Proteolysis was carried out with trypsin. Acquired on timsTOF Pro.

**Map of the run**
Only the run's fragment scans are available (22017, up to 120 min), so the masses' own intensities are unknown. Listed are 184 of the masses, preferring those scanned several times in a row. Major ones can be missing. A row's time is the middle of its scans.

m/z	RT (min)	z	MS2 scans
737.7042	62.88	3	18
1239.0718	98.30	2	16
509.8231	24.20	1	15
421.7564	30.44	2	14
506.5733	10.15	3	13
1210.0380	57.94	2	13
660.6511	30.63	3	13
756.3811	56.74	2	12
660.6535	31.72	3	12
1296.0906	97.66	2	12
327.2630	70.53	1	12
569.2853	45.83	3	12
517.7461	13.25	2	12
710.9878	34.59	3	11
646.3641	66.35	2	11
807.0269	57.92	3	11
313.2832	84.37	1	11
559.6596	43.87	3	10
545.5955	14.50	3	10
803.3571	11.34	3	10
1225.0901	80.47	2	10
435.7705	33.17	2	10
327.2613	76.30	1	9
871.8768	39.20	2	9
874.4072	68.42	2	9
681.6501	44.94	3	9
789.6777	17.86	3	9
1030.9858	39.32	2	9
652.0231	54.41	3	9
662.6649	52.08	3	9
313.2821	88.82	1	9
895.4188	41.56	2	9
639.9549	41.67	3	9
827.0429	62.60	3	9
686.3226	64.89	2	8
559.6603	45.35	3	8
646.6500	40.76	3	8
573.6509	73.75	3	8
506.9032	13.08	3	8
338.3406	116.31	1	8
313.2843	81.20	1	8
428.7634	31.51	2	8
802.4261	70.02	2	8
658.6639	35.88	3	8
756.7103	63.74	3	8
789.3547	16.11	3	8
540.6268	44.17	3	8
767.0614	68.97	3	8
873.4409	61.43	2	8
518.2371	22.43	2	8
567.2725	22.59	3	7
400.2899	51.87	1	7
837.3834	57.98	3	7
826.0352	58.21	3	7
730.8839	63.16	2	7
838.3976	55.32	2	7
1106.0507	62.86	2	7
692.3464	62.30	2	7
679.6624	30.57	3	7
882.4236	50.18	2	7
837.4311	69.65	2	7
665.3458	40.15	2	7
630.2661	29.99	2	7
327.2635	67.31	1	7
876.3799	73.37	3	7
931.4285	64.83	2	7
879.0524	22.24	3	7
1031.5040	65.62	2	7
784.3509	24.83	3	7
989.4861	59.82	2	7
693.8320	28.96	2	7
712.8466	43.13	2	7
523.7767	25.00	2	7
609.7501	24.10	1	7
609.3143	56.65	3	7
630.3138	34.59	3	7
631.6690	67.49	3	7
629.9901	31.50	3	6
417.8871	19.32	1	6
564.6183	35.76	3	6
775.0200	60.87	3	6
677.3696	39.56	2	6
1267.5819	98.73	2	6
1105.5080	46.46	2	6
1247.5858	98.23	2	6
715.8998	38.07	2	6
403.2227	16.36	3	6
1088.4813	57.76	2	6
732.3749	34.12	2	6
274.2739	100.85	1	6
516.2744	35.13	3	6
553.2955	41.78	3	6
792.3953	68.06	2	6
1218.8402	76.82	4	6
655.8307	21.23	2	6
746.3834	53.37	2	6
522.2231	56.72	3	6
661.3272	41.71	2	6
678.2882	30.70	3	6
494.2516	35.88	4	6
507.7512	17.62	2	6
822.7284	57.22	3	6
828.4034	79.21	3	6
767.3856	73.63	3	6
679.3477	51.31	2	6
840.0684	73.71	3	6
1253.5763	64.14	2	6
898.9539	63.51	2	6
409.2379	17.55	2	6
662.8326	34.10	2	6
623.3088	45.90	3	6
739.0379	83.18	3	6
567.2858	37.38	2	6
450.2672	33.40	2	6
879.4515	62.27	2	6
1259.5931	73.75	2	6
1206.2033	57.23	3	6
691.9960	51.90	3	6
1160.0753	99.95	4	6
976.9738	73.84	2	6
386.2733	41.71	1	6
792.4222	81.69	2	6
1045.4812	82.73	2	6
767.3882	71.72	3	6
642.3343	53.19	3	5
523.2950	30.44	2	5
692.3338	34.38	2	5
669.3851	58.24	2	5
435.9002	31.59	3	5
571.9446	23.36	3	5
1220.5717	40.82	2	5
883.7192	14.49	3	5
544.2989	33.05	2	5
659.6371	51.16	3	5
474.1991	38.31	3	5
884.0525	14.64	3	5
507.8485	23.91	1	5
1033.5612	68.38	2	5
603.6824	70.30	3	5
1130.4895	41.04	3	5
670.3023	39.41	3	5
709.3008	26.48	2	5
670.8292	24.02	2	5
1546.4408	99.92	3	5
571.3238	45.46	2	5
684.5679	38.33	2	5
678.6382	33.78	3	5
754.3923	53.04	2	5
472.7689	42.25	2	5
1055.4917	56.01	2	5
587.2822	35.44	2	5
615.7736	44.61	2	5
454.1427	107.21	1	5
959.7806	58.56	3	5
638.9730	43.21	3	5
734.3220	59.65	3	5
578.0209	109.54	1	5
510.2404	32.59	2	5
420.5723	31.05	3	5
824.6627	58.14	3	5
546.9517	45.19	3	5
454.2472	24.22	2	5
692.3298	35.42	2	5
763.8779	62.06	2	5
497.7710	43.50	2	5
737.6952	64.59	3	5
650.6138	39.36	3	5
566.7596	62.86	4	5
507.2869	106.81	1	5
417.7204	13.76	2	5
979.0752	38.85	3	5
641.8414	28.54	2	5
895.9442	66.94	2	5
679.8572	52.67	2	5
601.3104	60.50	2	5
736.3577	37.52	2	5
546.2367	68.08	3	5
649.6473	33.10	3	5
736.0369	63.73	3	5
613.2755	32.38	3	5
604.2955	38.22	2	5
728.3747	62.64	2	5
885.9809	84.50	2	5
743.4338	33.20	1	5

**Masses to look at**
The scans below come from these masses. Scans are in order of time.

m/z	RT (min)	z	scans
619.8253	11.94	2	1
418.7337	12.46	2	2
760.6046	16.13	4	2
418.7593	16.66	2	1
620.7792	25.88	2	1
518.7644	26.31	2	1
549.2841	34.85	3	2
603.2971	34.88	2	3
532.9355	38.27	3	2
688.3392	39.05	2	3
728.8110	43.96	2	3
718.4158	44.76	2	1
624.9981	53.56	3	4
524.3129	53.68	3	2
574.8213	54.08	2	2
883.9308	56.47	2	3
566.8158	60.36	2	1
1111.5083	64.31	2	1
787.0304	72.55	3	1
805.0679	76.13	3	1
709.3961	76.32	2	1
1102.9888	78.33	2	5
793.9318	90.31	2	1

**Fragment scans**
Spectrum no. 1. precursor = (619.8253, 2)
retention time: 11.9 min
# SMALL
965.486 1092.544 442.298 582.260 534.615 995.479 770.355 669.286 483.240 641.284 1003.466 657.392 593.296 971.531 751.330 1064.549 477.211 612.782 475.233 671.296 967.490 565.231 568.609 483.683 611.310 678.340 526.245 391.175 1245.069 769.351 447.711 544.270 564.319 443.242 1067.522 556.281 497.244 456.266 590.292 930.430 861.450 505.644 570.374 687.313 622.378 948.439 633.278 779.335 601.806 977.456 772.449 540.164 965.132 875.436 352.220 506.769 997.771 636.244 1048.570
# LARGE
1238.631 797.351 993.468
Best candidate: (-17.03)-QRGQESQPVVK
ID confidence: very high, 99%
Peak labels: y_4 442.30 | b_8^2 447.71 | b_9^2 497.24 | y_10^2 564.32 | b_5-NH3 565.23 | b_5 582.26 | parent-NH3^2 611.31 | y_6 657.39 | b_6 669.29 | b_7-H2O 779.34 | b_7 797.35 | y_9 971.53 | b_9 993.47 | a_10 1064.55 | b_10 1092.54

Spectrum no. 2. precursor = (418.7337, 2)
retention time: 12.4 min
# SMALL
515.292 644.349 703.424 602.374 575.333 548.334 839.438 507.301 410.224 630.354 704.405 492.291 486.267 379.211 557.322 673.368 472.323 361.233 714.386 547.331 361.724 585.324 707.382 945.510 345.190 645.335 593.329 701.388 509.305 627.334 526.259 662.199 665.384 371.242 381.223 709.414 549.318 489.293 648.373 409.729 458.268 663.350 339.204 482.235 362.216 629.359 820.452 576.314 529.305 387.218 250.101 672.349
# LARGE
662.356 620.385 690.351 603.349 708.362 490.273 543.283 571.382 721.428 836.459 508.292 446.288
Best candidate: DTIRGFK
ID confidence: very high, 99%
Peak labels: parent-H2O^2 409.73 | parent-NH3^2 410.22 | a_4 458.27 | b_4 486.27 | y_4-H2O 489.29 | y_4-NH3 490.27 | y_4 507.30 | a_5 515.29 | b_5-NH3 526.26 | b_5 543.28 | y_5-NH3 603.35 | y_5 620.39 | a_6 662.36 | b_6-H2O 672.35 | b_6 690.35 | y_6-H2O 703.42 | y_6-NH3 704.41 | y_6 721.43 | parent 836.46

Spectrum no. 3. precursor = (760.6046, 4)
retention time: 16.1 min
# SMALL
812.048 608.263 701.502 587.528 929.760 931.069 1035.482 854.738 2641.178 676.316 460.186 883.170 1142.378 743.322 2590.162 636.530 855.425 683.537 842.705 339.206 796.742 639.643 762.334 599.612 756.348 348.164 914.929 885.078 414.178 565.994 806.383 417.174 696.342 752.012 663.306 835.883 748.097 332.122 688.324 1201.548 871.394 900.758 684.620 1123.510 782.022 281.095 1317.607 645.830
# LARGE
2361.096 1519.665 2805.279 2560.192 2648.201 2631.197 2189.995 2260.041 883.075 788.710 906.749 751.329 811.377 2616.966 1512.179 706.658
Best candidate: AYSASQATAASNAASSSRSTSGSRASSSSTSR
ID confidence: high, 90%
Peak labels: b_6 608.26 | y_20^3 639.64 | y_22^3 706.66 | parent-NH3^4 756.35 | b_8-H2O 762.33 | y_26^3 811.38 | y_17-NH3^2 835.88 | y_28^3 883.08 | y_29^3 906.75 | y_19-NH3^2 914.93 | b_12 1123.51 | y_24 2260.04 | y_25 2361.10 | y_27 2560.19 | b_28 2590.16 | y_30 2805.28

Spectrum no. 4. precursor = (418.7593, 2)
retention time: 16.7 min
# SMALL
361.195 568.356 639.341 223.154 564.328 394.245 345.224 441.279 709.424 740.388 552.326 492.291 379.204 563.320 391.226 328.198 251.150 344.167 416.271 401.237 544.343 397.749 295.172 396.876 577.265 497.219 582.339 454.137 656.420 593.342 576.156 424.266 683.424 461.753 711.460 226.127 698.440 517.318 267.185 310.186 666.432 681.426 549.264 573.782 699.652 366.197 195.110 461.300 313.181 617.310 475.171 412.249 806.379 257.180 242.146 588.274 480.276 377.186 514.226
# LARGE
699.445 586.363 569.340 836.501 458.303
Best candidate: unidentified

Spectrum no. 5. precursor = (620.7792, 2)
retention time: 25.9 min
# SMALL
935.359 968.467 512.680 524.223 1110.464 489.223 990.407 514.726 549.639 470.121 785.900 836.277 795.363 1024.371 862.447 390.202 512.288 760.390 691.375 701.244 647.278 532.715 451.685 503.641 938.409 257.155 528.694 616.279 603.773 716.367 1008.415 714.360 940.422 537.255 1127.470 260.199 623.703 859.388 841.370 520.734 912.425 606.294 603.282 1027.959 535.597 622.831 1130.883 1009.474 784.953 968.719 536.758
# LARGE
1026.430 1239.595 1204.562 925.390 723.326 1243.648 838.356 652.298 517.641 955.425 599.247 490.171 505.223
Best candidate: LTTSDADFDQK
ID confidence: very high, 98%
Peak labels: y_3 390.20 | y_5 652.30 | y_6 723.33 | y_7 838.36 | y_8 925.39 | y_9-H2O 1008.42 | y_9 1026.43 | y_10-NH3 1110.46 | y_10 1127.47

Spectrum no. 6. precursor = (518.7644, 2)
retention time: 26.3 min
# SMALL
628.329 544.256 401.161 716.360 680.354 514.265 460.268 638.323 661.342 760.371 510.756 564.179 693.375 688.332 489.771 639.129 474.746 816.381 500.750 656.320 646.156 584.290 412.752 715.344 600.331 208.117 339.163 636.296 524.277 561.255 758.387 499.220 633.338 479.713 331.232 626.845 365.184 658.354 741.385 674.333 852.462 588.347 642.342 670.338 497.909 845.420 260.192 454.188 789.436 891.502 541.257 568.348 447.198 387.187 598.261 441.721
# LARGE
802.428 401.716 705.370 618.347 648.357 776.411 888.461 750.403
Best candidate: FSPSGTEALK
ID confidence: very high, 99%
Peak labels: y_2 260.19 | y_3 331.23 | y_8^2 401.72 | y_4 460.27 | y_6-H2O 600.33 | y_6 618.35 | y_7 705.37 | y_8 802.43

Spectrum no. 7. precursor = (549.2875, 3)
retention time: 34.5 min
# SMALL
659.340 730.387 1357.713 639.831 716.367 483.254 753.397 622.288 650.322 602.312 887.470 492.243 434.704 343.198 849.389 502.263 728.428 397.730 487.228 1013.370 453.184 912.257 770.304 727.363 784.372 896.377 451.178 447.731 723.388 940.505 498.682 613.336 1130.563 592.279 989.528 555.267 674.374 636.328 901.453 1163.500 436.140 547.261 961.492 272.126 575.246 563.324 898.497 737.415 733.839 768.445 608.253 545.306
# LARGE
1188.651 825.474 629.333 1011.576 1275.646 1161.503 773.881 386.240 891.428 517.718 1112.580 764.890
Best candidate: VDGVYTADPVKDPAAK
ID confidence: very high, 98%
Peak labels: b_3 272.13 | y_4 386.24 | internal YTAD 451.18 | y_5-H2O 483.25 | b_12-NH3^2 622.29 | y_12-H2O^2 629.33 | y_14^2 716.37 | y_7 728.43 | y_15-H2O^2 764.89 | y_15^2 773.88 | y_8 825.47 | y_9 940.51 | y_11 1112.58 | y_12 1275.65 | y_13-NH3 1357.71

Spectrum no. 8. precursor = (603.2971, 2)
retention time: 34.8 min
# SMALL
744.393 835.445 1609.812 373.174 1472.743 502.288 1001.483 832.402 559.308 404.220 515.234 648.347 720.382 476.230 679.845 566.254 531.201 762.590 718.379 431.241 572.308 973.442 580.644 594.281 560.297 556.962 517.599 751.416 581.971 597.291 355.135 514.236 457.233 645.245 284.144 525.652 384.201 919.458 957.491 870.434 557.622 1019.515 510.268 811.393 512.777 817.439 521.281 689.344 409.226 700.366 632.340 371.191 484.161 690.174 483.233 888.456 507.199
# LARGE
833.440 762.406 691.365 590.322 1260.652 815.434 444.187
Best candidate: DAWAATSVTQR
ID confidence: very high, 99%
Peak labels: b_3-H2O 355.14 | y_3 404.22 | b_4 444.19 | y_9^2 510.27 | b_5 515.23 | y_5-H2O 572.31 | y_5 590.32 | parent-H2O^2 594.28 | y_6 691.37 | y_7-H2O 744.39 | y_7 762.41 | y_8-H2O 815.43 | y_8 833.44 | y_9 1019.52

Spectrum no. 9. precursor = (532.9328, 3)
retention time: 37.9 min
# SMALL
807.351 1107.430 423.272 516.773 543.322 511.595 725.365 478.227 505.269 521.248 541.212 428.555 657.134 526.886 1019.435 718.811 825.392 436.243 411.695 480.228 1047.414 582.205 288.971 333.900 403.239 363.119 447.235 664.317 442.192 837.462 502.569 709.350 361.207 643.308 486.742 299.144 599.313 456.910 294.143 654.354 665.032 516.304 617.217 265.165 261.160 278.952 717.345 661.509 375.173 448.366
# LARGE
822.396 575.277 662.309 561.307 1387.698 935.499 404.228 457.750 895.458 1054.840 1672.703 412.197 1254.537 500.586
Best candidate: RGFSIM(+15.99)NLSGDAANK
ID confidence: high, 90%
Peak labels: y_2 261.16 | b_7^2 411.70 | parent-CH4SO^3 511.60 | b_5 561.31 | y_6 575.28 | y_7 662.31 | b_7 822.40 | y_10-NH3 1019.44

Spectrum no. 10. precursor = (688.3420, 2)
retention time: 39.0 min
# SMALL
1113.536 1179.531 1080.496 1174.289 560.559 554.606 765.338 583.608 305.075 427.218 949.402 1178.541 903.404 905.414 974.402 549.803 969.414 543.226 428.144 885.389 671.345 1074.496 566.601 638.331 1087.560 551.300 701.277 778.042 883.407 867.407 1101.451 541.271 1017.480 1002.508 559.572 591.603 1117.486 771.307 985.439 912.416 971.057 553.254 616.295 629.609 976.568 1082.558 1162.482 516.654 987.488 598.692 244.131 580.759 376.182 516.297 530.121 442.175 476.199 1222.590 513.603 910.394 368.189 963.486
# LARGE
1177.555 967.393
Best candidate: VVPISDM(+15.99)IEGDGK
ID confidence: high, 90%
Peak labels: y_4 376.18 | y_11-NH3^2 580.76 | y_7 765.34 | y_9-CH4SO 903.40 | y_9-H2O 949.40 | y_9 967.39 | y_10 1080.50 | y_11-CH4SO 1113.54 | y_11 1177.56

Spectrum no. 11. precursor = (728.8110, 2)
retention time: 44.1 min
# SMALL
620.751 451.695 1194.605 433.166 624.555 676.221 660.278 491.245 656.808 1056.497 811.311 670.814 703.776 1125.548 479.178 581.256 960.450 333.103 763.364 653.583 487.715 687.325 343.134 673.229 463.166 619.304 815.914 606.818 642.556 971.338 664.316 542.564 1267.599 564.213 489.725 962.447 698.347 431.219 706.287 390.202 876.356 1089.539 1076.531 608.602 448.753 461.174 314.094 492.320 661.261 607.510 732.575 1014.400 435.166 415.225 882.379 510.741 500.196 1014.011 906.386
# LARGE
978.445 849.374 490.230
Best candidate: EDSFPFDQTNEK
ID confidence: high, 90%
Peak labels: b_3-H2O 314.09 | y_3 390.20 | b_4-H2O 461.17 | b_4 479.18 | y_8^2 489.73 | y_4 491.25 | y_5 619.30 | y_8-H2O 960.45 | y_8 978.45

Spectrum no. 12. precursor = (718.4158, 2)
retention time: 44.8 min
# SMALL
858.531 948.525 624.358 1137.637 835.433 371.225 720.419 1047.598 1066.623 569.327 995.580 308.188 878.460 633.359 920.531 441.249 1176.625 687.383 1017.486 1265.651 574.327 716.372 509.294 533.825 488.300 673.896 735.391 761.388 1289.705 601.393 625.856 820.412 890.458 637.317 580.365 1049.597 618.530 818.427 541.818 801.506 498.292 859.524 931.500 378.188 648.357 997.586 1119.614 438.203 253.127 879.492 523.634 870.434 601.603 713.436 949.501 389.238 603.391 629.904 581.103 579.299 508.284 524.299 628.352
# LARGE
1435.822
Best candidate: (+57.02)-LQAAHGVTIVELK
ID confidence: high, 90%
Peak labels: y_3-H2O 371.23 | y_3 389.24 | b_4 441.25 | y_4 488.30 | y_9^2 498.29 | b_10^2 524.30 | y_10^2 533.83 | y_11^2 569.33 | y_5 601.39 | y_12-H2O^2 624.36 | y_12^2 633.36 | b_7-H2O 716.37 | y_7 801.51 | b_8-NH3 818.43 | b_8 835.43 | y_8 858.53 | a_9 920.53 | b_9-NH3 931.50 | b_9 948.53 | y_9 995.58 | b_10 1047.60 | y_10-NH3 1049.60 | y_10 1066.62 | b_11 1176.63 | b_12 1289.71 | parent 1435.82

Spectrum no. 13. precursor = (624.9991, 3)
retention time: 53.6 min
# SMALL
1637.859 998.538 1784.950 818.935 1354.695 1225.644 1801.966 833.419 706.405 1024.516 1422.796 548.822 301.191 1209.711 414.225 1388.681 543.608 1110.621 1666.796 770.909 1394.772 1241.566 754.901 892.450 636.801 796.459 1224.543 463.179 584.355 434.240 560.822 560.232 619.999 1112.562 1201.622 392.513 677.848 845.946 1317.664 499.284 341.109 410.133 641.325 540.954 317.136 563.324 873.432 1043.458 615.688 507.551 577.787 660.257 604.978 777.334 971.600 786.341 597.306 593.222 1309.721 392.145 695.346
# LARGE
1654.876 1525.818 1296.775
Best candidate: AFEDNSLVREQVALPGK
ID confidence: very high, 99%
Peak labels: y_3 301.19 | internal FED 392.15 | b_4 463.18 | y_9^2 499.28 | y_10^2 548.82 | b_11-NH3^2 636.80 | y_14-NH3^2 754.90 | b_7 777.33 | y_15-H2O^2 818.94 | y_16-H2O^2 892.45 | y_11 1209.71 | y_12 1296.78 | b_12 1388.68 | y_14 1525.82 | y_15-NH3 1637.86 | y_15 1654.88 | y_16-NH3 1784.95 | y_16 1801.97

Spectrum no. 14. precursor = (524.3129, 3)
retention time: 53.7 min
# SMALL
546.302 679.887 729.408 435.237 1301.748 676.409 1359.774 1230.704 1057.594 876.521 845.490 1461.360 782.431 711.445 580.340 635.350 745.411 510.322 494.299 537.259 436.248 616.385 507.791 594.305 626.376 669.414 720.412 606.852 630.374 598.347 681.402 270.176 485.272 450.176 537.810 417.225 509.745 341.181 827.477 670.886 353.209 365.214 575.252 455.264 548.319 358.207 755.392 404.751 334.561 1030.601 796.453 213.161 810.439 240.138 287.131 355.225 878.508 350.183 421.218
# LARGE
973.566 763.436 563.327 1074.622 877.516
Best candidate: IVGAGVTPLSIPYRK
ID confidence: very high, 99%
Peak labels: b_2 213.16 | b_3 270.18 | y_9^2 537.81 | y_4-NH3 546.30 | y_4 563.33 | b_7-H2O 580.34 | b_7 598.35 | y_11-H2O^2 606.85 | y_13-H2O^2 670.89 | y_5 676.41 | y_13^2 679.89 | y_14-H2O^2 720.41 | y_14^2 729.41 | y_6 763.44 | y_7 876.52 | b_10-H2O 877.52 | y_8 973.57 | y_9-NH3 1057.59 | y_9 1074.62 | y_11 1230.70 | y_12 1301.75

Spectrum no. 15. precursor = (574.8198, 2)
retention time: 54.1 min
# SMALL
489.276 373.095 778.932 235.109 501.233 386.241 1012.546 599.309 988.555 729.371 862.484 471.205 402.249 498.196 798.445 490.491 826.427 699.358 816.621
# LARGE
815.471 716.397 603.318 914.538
Best candidate: FSVVLNSLNR
ID confidence: very high, 99%
Peak labels: b_2 235.11 | y_3 402.25 | y_4 489.28 | y_5 603.32 | y_6 716.40 | y_7-NH3 798.45 | y_7 815.47 | y_8 914.54

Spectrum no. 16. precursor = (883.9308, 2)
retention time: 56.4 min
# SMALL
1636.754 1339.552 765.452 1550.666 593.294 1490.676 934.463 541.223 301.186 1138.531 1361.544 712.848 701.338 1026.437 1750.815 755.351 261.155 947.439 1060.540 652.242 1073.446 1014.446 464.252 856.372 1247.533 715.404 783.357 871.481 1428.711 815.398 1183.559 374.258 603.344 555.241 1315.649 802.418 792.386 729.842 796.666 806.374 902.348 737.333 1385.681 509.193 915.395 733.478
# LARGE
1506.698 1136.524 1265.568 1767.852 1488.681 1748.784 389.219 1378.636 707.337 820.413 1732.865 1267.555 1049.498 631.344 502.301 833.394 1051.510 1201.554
Best candidate: FIQIESDNLNEVM(+15.99)AK
ID confidence: very high, 99%
Peak labels: b_2 261.16 | y_3-CH4SO 301.19 | b_3 389.22 | y_4 464.25 | b_4 502.30 | y_5 593.29 | a_5 603.34 | b_5 631.34 | b_6-NH3 701.34 | y_6 707.34 | y_7-H2O 802.42 | b_7-H2O 815.40 | y_7 820.41 | b_7 833.39 | y_8 934.46 | b_8 947.44 | y_9 1049.50 | b_9 1060.54 | y_10 1136.52 | y_11-H2O 1247.53 | y_11 1265.57 | y_12 1378.64 | b_12-NH3 1385.68 | y_13-H2O 1488.68 | y_13 1506.70

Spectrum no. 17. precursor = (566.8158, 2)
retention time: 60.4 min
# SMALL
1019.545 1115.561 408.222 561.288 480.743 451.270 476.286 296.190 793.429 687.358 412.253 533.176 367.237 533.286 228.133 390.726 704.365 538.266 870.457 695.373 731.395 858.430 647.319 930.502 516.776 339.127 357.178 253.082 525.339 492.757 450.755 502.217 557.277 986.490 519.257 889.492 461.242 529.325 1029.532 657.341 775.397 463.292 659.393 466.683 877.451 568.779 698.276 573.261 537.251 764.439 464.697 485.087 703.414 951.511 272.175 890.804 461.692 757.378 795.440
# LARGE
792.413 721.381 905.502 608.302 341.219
Best candidate: LNLAIAEFNK
ID confidence: very high, 99%
Peak labels: b_2 228.13 | b_3 341.22 | y_3 408.22 | b_4 412.25 | y_4-H2O 519.26 | b_5 525.34 | y_5 608.30 | y_6-NH3 704.37 | y_6 721.38 | y_7-NH3 775.40 | y_7 792.41 | y_8 905.50 | y_9 1019.55

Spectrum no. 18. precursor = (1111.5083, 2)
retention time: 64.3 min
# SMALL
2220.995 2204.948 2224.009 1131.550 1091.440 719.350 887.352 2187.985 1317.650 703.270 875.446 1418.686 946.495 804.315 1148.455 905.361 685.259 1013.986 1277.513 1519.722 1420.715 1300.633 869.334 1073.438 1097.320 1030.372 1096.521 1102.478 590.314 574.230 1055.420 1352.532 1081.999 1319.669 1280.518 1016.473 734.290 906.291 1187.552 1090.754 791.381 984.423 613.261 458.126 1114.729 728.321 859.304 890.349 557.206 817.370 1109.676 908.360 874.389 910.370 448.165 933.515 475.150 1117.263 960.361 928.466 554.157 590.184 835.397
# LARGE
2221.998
Best candidate: C(+57.02)GGAEDITTWGQAGVEGSLADK
ID confidence: high, 90%
Peak labels: b_5 475.15 | b_6 590.18 | y_6 590.31 | b_7-H2O 685.26 | b_7 703.27 | y_7 719.35 | b_8 804.32 | y_9 875.45 | b_9-H2O 887.35 | b_9 905.36 | y_10-H2O 928.47 | y_10 946.50 | b_10-H2O 1073.44 | b_10 1091.44 | parent-H2O^2 1102.48 | y_12 1131.55 | b_11 1148.46 | y_13-NH3 1300.63 | y_13 1317.65 | y_14 1418.69 | y_15 1519.72 | parent 2222.00

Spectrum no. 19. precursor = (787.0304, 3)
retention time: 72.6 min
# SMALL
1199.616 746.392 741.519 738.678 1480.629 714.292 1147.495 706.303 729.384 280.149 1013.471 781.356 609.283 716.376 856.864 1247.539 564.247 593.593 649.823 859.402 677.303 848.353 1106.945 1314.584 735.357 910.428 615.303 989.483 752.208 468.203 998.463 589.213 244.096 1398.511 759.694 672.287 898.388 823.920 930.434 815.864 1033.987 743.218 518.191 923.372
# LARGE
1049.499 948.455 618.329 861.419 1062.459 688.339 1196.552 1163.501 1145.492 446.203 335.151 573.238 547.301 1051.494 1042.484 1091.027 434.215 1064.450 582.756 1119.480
Best candidate: M(+15.99)GAGIIEC(+57.02)DVTFTSDQALVC(+57.02)R
ID confidence: very high, 99%
Peak labels: y_2 335.15 | y_3 434.22 | b_5 446.20 | internal IEC(+57.02)D 518.19 | y_4 547.30 | y_5 618.33 | b_7 688.34 | y_6-NH3 729.38 | y_6 746.39 | parent-NH3^3 781.36 | b_8 848.35 | y_7 861.42 | y_8-H2O 930.43 | y_8 948.46 | y_18-NH3^2 1033.99 | y_18^2 1042.48 | y_9 1049.50 | b_10 1062.46 | b_11-H2O 1145.49 | b_11 1163.50 | y_10 1196.55 | b_14-H2O 1480.63

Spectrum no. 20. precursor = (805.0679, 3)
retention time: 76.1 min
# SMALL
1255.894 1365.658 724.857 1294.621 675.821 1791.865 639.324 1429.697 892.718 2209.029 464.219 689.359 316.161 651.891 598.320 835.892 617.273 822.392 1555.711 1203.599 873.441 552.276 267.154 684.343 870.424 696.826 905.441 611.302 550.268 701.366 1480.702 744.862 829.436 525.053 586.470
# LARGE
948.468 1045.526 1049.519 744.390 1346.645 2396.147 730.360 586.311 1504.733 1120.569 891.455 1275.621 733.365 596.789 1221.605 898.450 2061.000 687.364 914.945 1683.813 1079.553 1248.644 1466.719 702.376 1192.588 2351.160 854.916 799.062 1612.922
Best candidate: M(+15.99)RAGGAGIPAFFTATGFGTPVGEGK
ID confidence: very high, 99%
Peak labels: internal PAF 316.16 | y_12-NH3^2 552.28 | y_6 586.31 | b_12^2 596.79 | y_13^2 611.30 | b_7 617.27 | y_14-H2O^2 675.82 | y_7 687.36 | b_15-NH3^2 724.86 | b_8 730.36 | b_15^2 733.37 | y_8 744.39 | parent-H2O^3 799.06 | b_18-H2O^2 854.92 | y_9-H2O 873.44 | y_9 891.46 | b_10 898.45 | b_19-H2O^2 905.44 | y_10 948.47 | b_11 1045.53 | y_11 1049.52 | y_12 1120.57 | b_12 1192.59 | y_13-H2O 1203.60 | y_13 1221.61 | b_13-H2O 1275.62 | b_14-H2O 1346.65 | b_16-H2O 1504.73 | y_17 1683.81

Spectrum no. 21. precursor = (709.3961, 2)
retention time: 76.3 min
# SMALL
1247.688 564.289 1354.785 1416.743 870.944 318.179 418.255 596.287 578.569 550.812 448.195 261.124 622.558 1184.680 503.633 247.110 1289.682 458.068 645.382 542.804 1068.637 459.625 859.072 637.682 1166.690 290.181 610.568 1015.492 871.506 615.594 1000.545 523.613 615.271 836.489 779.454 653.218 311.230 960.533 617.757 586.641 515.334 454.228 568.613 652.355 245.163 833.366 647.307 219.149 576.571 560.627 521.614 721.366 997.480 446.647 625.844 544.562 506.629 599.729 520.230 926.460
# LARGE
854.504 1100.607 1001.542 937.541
Best candidate: (+57.02)-IFVM(+15.99)PLEQVIR
ID confidence: moderate, 80%
Peak labels: internal VM(+15.99) 247.11 | a_2 290.18 | b_2 318.18 | y_4 515.33 | y_9^2 550.81 | b_4 564.29 | y_7-H2O 836.49 | y_7 854.50 | y_8-CH4SO 937.54 | y_8 1001.54 | y_9 1100.61 | y_10 1247.69

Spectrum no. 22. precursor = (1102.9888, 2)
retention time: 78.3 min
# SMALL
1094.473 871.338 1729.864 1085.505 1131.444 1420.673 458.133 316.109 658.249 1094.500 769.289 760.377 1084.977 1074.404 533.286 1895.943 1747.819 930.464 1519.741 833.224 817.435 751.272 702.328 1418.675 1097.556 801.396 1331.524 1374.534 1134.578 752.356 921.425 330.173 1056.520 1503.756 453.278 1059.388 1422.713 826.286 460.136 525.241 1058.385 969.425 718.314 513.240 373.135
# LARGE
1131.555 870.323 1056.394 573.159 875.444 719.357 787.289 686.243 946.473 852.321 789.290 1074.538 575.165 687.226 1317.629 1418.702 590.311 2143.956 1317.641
Compared with scan 18, this peptide measures about 17.04 Da lighter. Recurring here: scan 18's y_6, y_7, y_9, y_12, y_13, y_14 and y_15. Moved by the same mass: that scan's b_6 to 573.16, b_7 to 686.24, b_8 to 787.29, b_10 to 1074.40.
Best candidate: C(+39.99)GGAEDITTWGQAGVEGSLADK
ID confidence: moderate, 70%
Peak labels: internal GAED 373.14 | b_5 458.13 | y_5 533.29 | b_6 573.16 | y_6 590.31 | a_7 658.25 | b_7 686.24 | y_7-NH3 702.33 | y_7 719.36 | y_15^2 760.38 | b_8-H2O 769.29 | b_8 787.29 | y_8-NH3 801.40 | b_9-H2O 870.32 | y_9 875.44 | y_10 946.47 | b_10-H2O 1056.39 | y_11-H2O 1056.52 | b_10 1074.40 | y_11 1074.54 | parent-NH3^2 1094.47 | b_11 1131.44 | y_12 1131.56 | y_13 1317.64 | y_14 1418.70 | y_15 1519.74 | y_17-H2O 1729.86 | y_17 1747.82

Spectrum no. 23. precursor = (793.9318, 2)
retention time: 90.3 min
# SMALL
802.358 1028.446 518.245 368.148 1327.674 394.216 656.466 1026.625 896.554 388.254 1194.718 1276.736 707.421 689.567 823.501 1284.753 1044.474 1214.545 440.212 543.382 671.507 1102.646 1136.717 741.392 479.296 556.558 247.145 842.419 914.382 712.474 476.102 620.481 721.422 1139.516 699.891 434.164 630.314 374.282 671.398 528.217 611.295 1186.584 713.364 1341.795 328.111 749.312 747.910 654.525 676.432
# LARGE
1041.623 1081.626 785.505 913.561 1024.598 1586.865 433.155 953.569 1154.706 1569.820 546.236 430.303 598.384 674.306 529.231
Best candidate: SSEELQQELLGLLK
ID confidence: very high, 99%
Peak labels: y_4 430.30 | b_4 433.16 | a_5 518.25 | b_5-H2O 528.22 | y_5 543.38 | b_5 546.24 | y_6 656.47 | b_6 674.31 | y_7 785.51 | b_7 802.36 | y_8-NH3 896.55 | y_8 913.56 | b_8-NH3 914.38 | y_9-NH3 1024.60 | y_9 1041.62 | b_9 1044.47 | y_10-H2O 1136.72 | y_10 1154.71 | b_12 1327.67

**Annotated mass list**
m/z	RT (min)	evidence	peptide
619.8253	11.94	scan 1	(-17.03)-QRGQESQPVVK
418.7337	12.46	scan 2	DTIRGFK
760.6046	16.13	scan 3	AYSASQATAASNAASSSRSTSGSRASSSSTSR
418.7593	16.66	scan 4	no label
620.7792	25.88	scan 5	LTTSDADFDQK
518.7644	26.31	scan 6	FSPSGTEALK
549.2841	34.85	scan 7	VDGVYTADPVKDPAAK
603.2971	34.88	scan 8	DAWAATSVTQR
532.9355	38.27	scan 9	RGFSIM(+15.99)NLSGDAANK
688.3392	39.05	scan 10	VVPISDM(+15.99)IEGDGK
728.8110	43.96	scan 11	EDSFPFDQTNEK
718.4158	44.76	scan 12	(+57.02)-LQAAHGVTIVELK
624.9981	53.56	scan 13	AFEDNSLVREQVALPGK
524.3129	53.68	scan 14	IVGAGVTPLSIPYRK
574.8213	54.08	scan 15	FSVVLNSLNR
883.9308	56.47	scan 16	FIQIESDNLNEVM(+15.99)AK
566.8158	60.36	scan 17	LNLAIAEFNK
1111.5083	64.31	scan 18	C(+57.02)GGAEDITTWGQAGVEGSLADK
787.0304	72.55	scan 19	M(+15.99)GAGIIEC(+57.02)DVTFTSDQALVC(+57.02)R
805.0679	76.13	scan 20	M(+15.99)RAGGAGIPAFFTATGFGTPVGEGK
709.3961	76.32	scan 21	(+57.02)-IFVM(+15.99)PLEQVIR (uncertain)
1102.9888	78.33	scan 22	C(+39.99)GGAEDITTWGQAGVEGSLADK (uncertain)
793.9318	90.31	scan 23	SSEELQQELLGLLK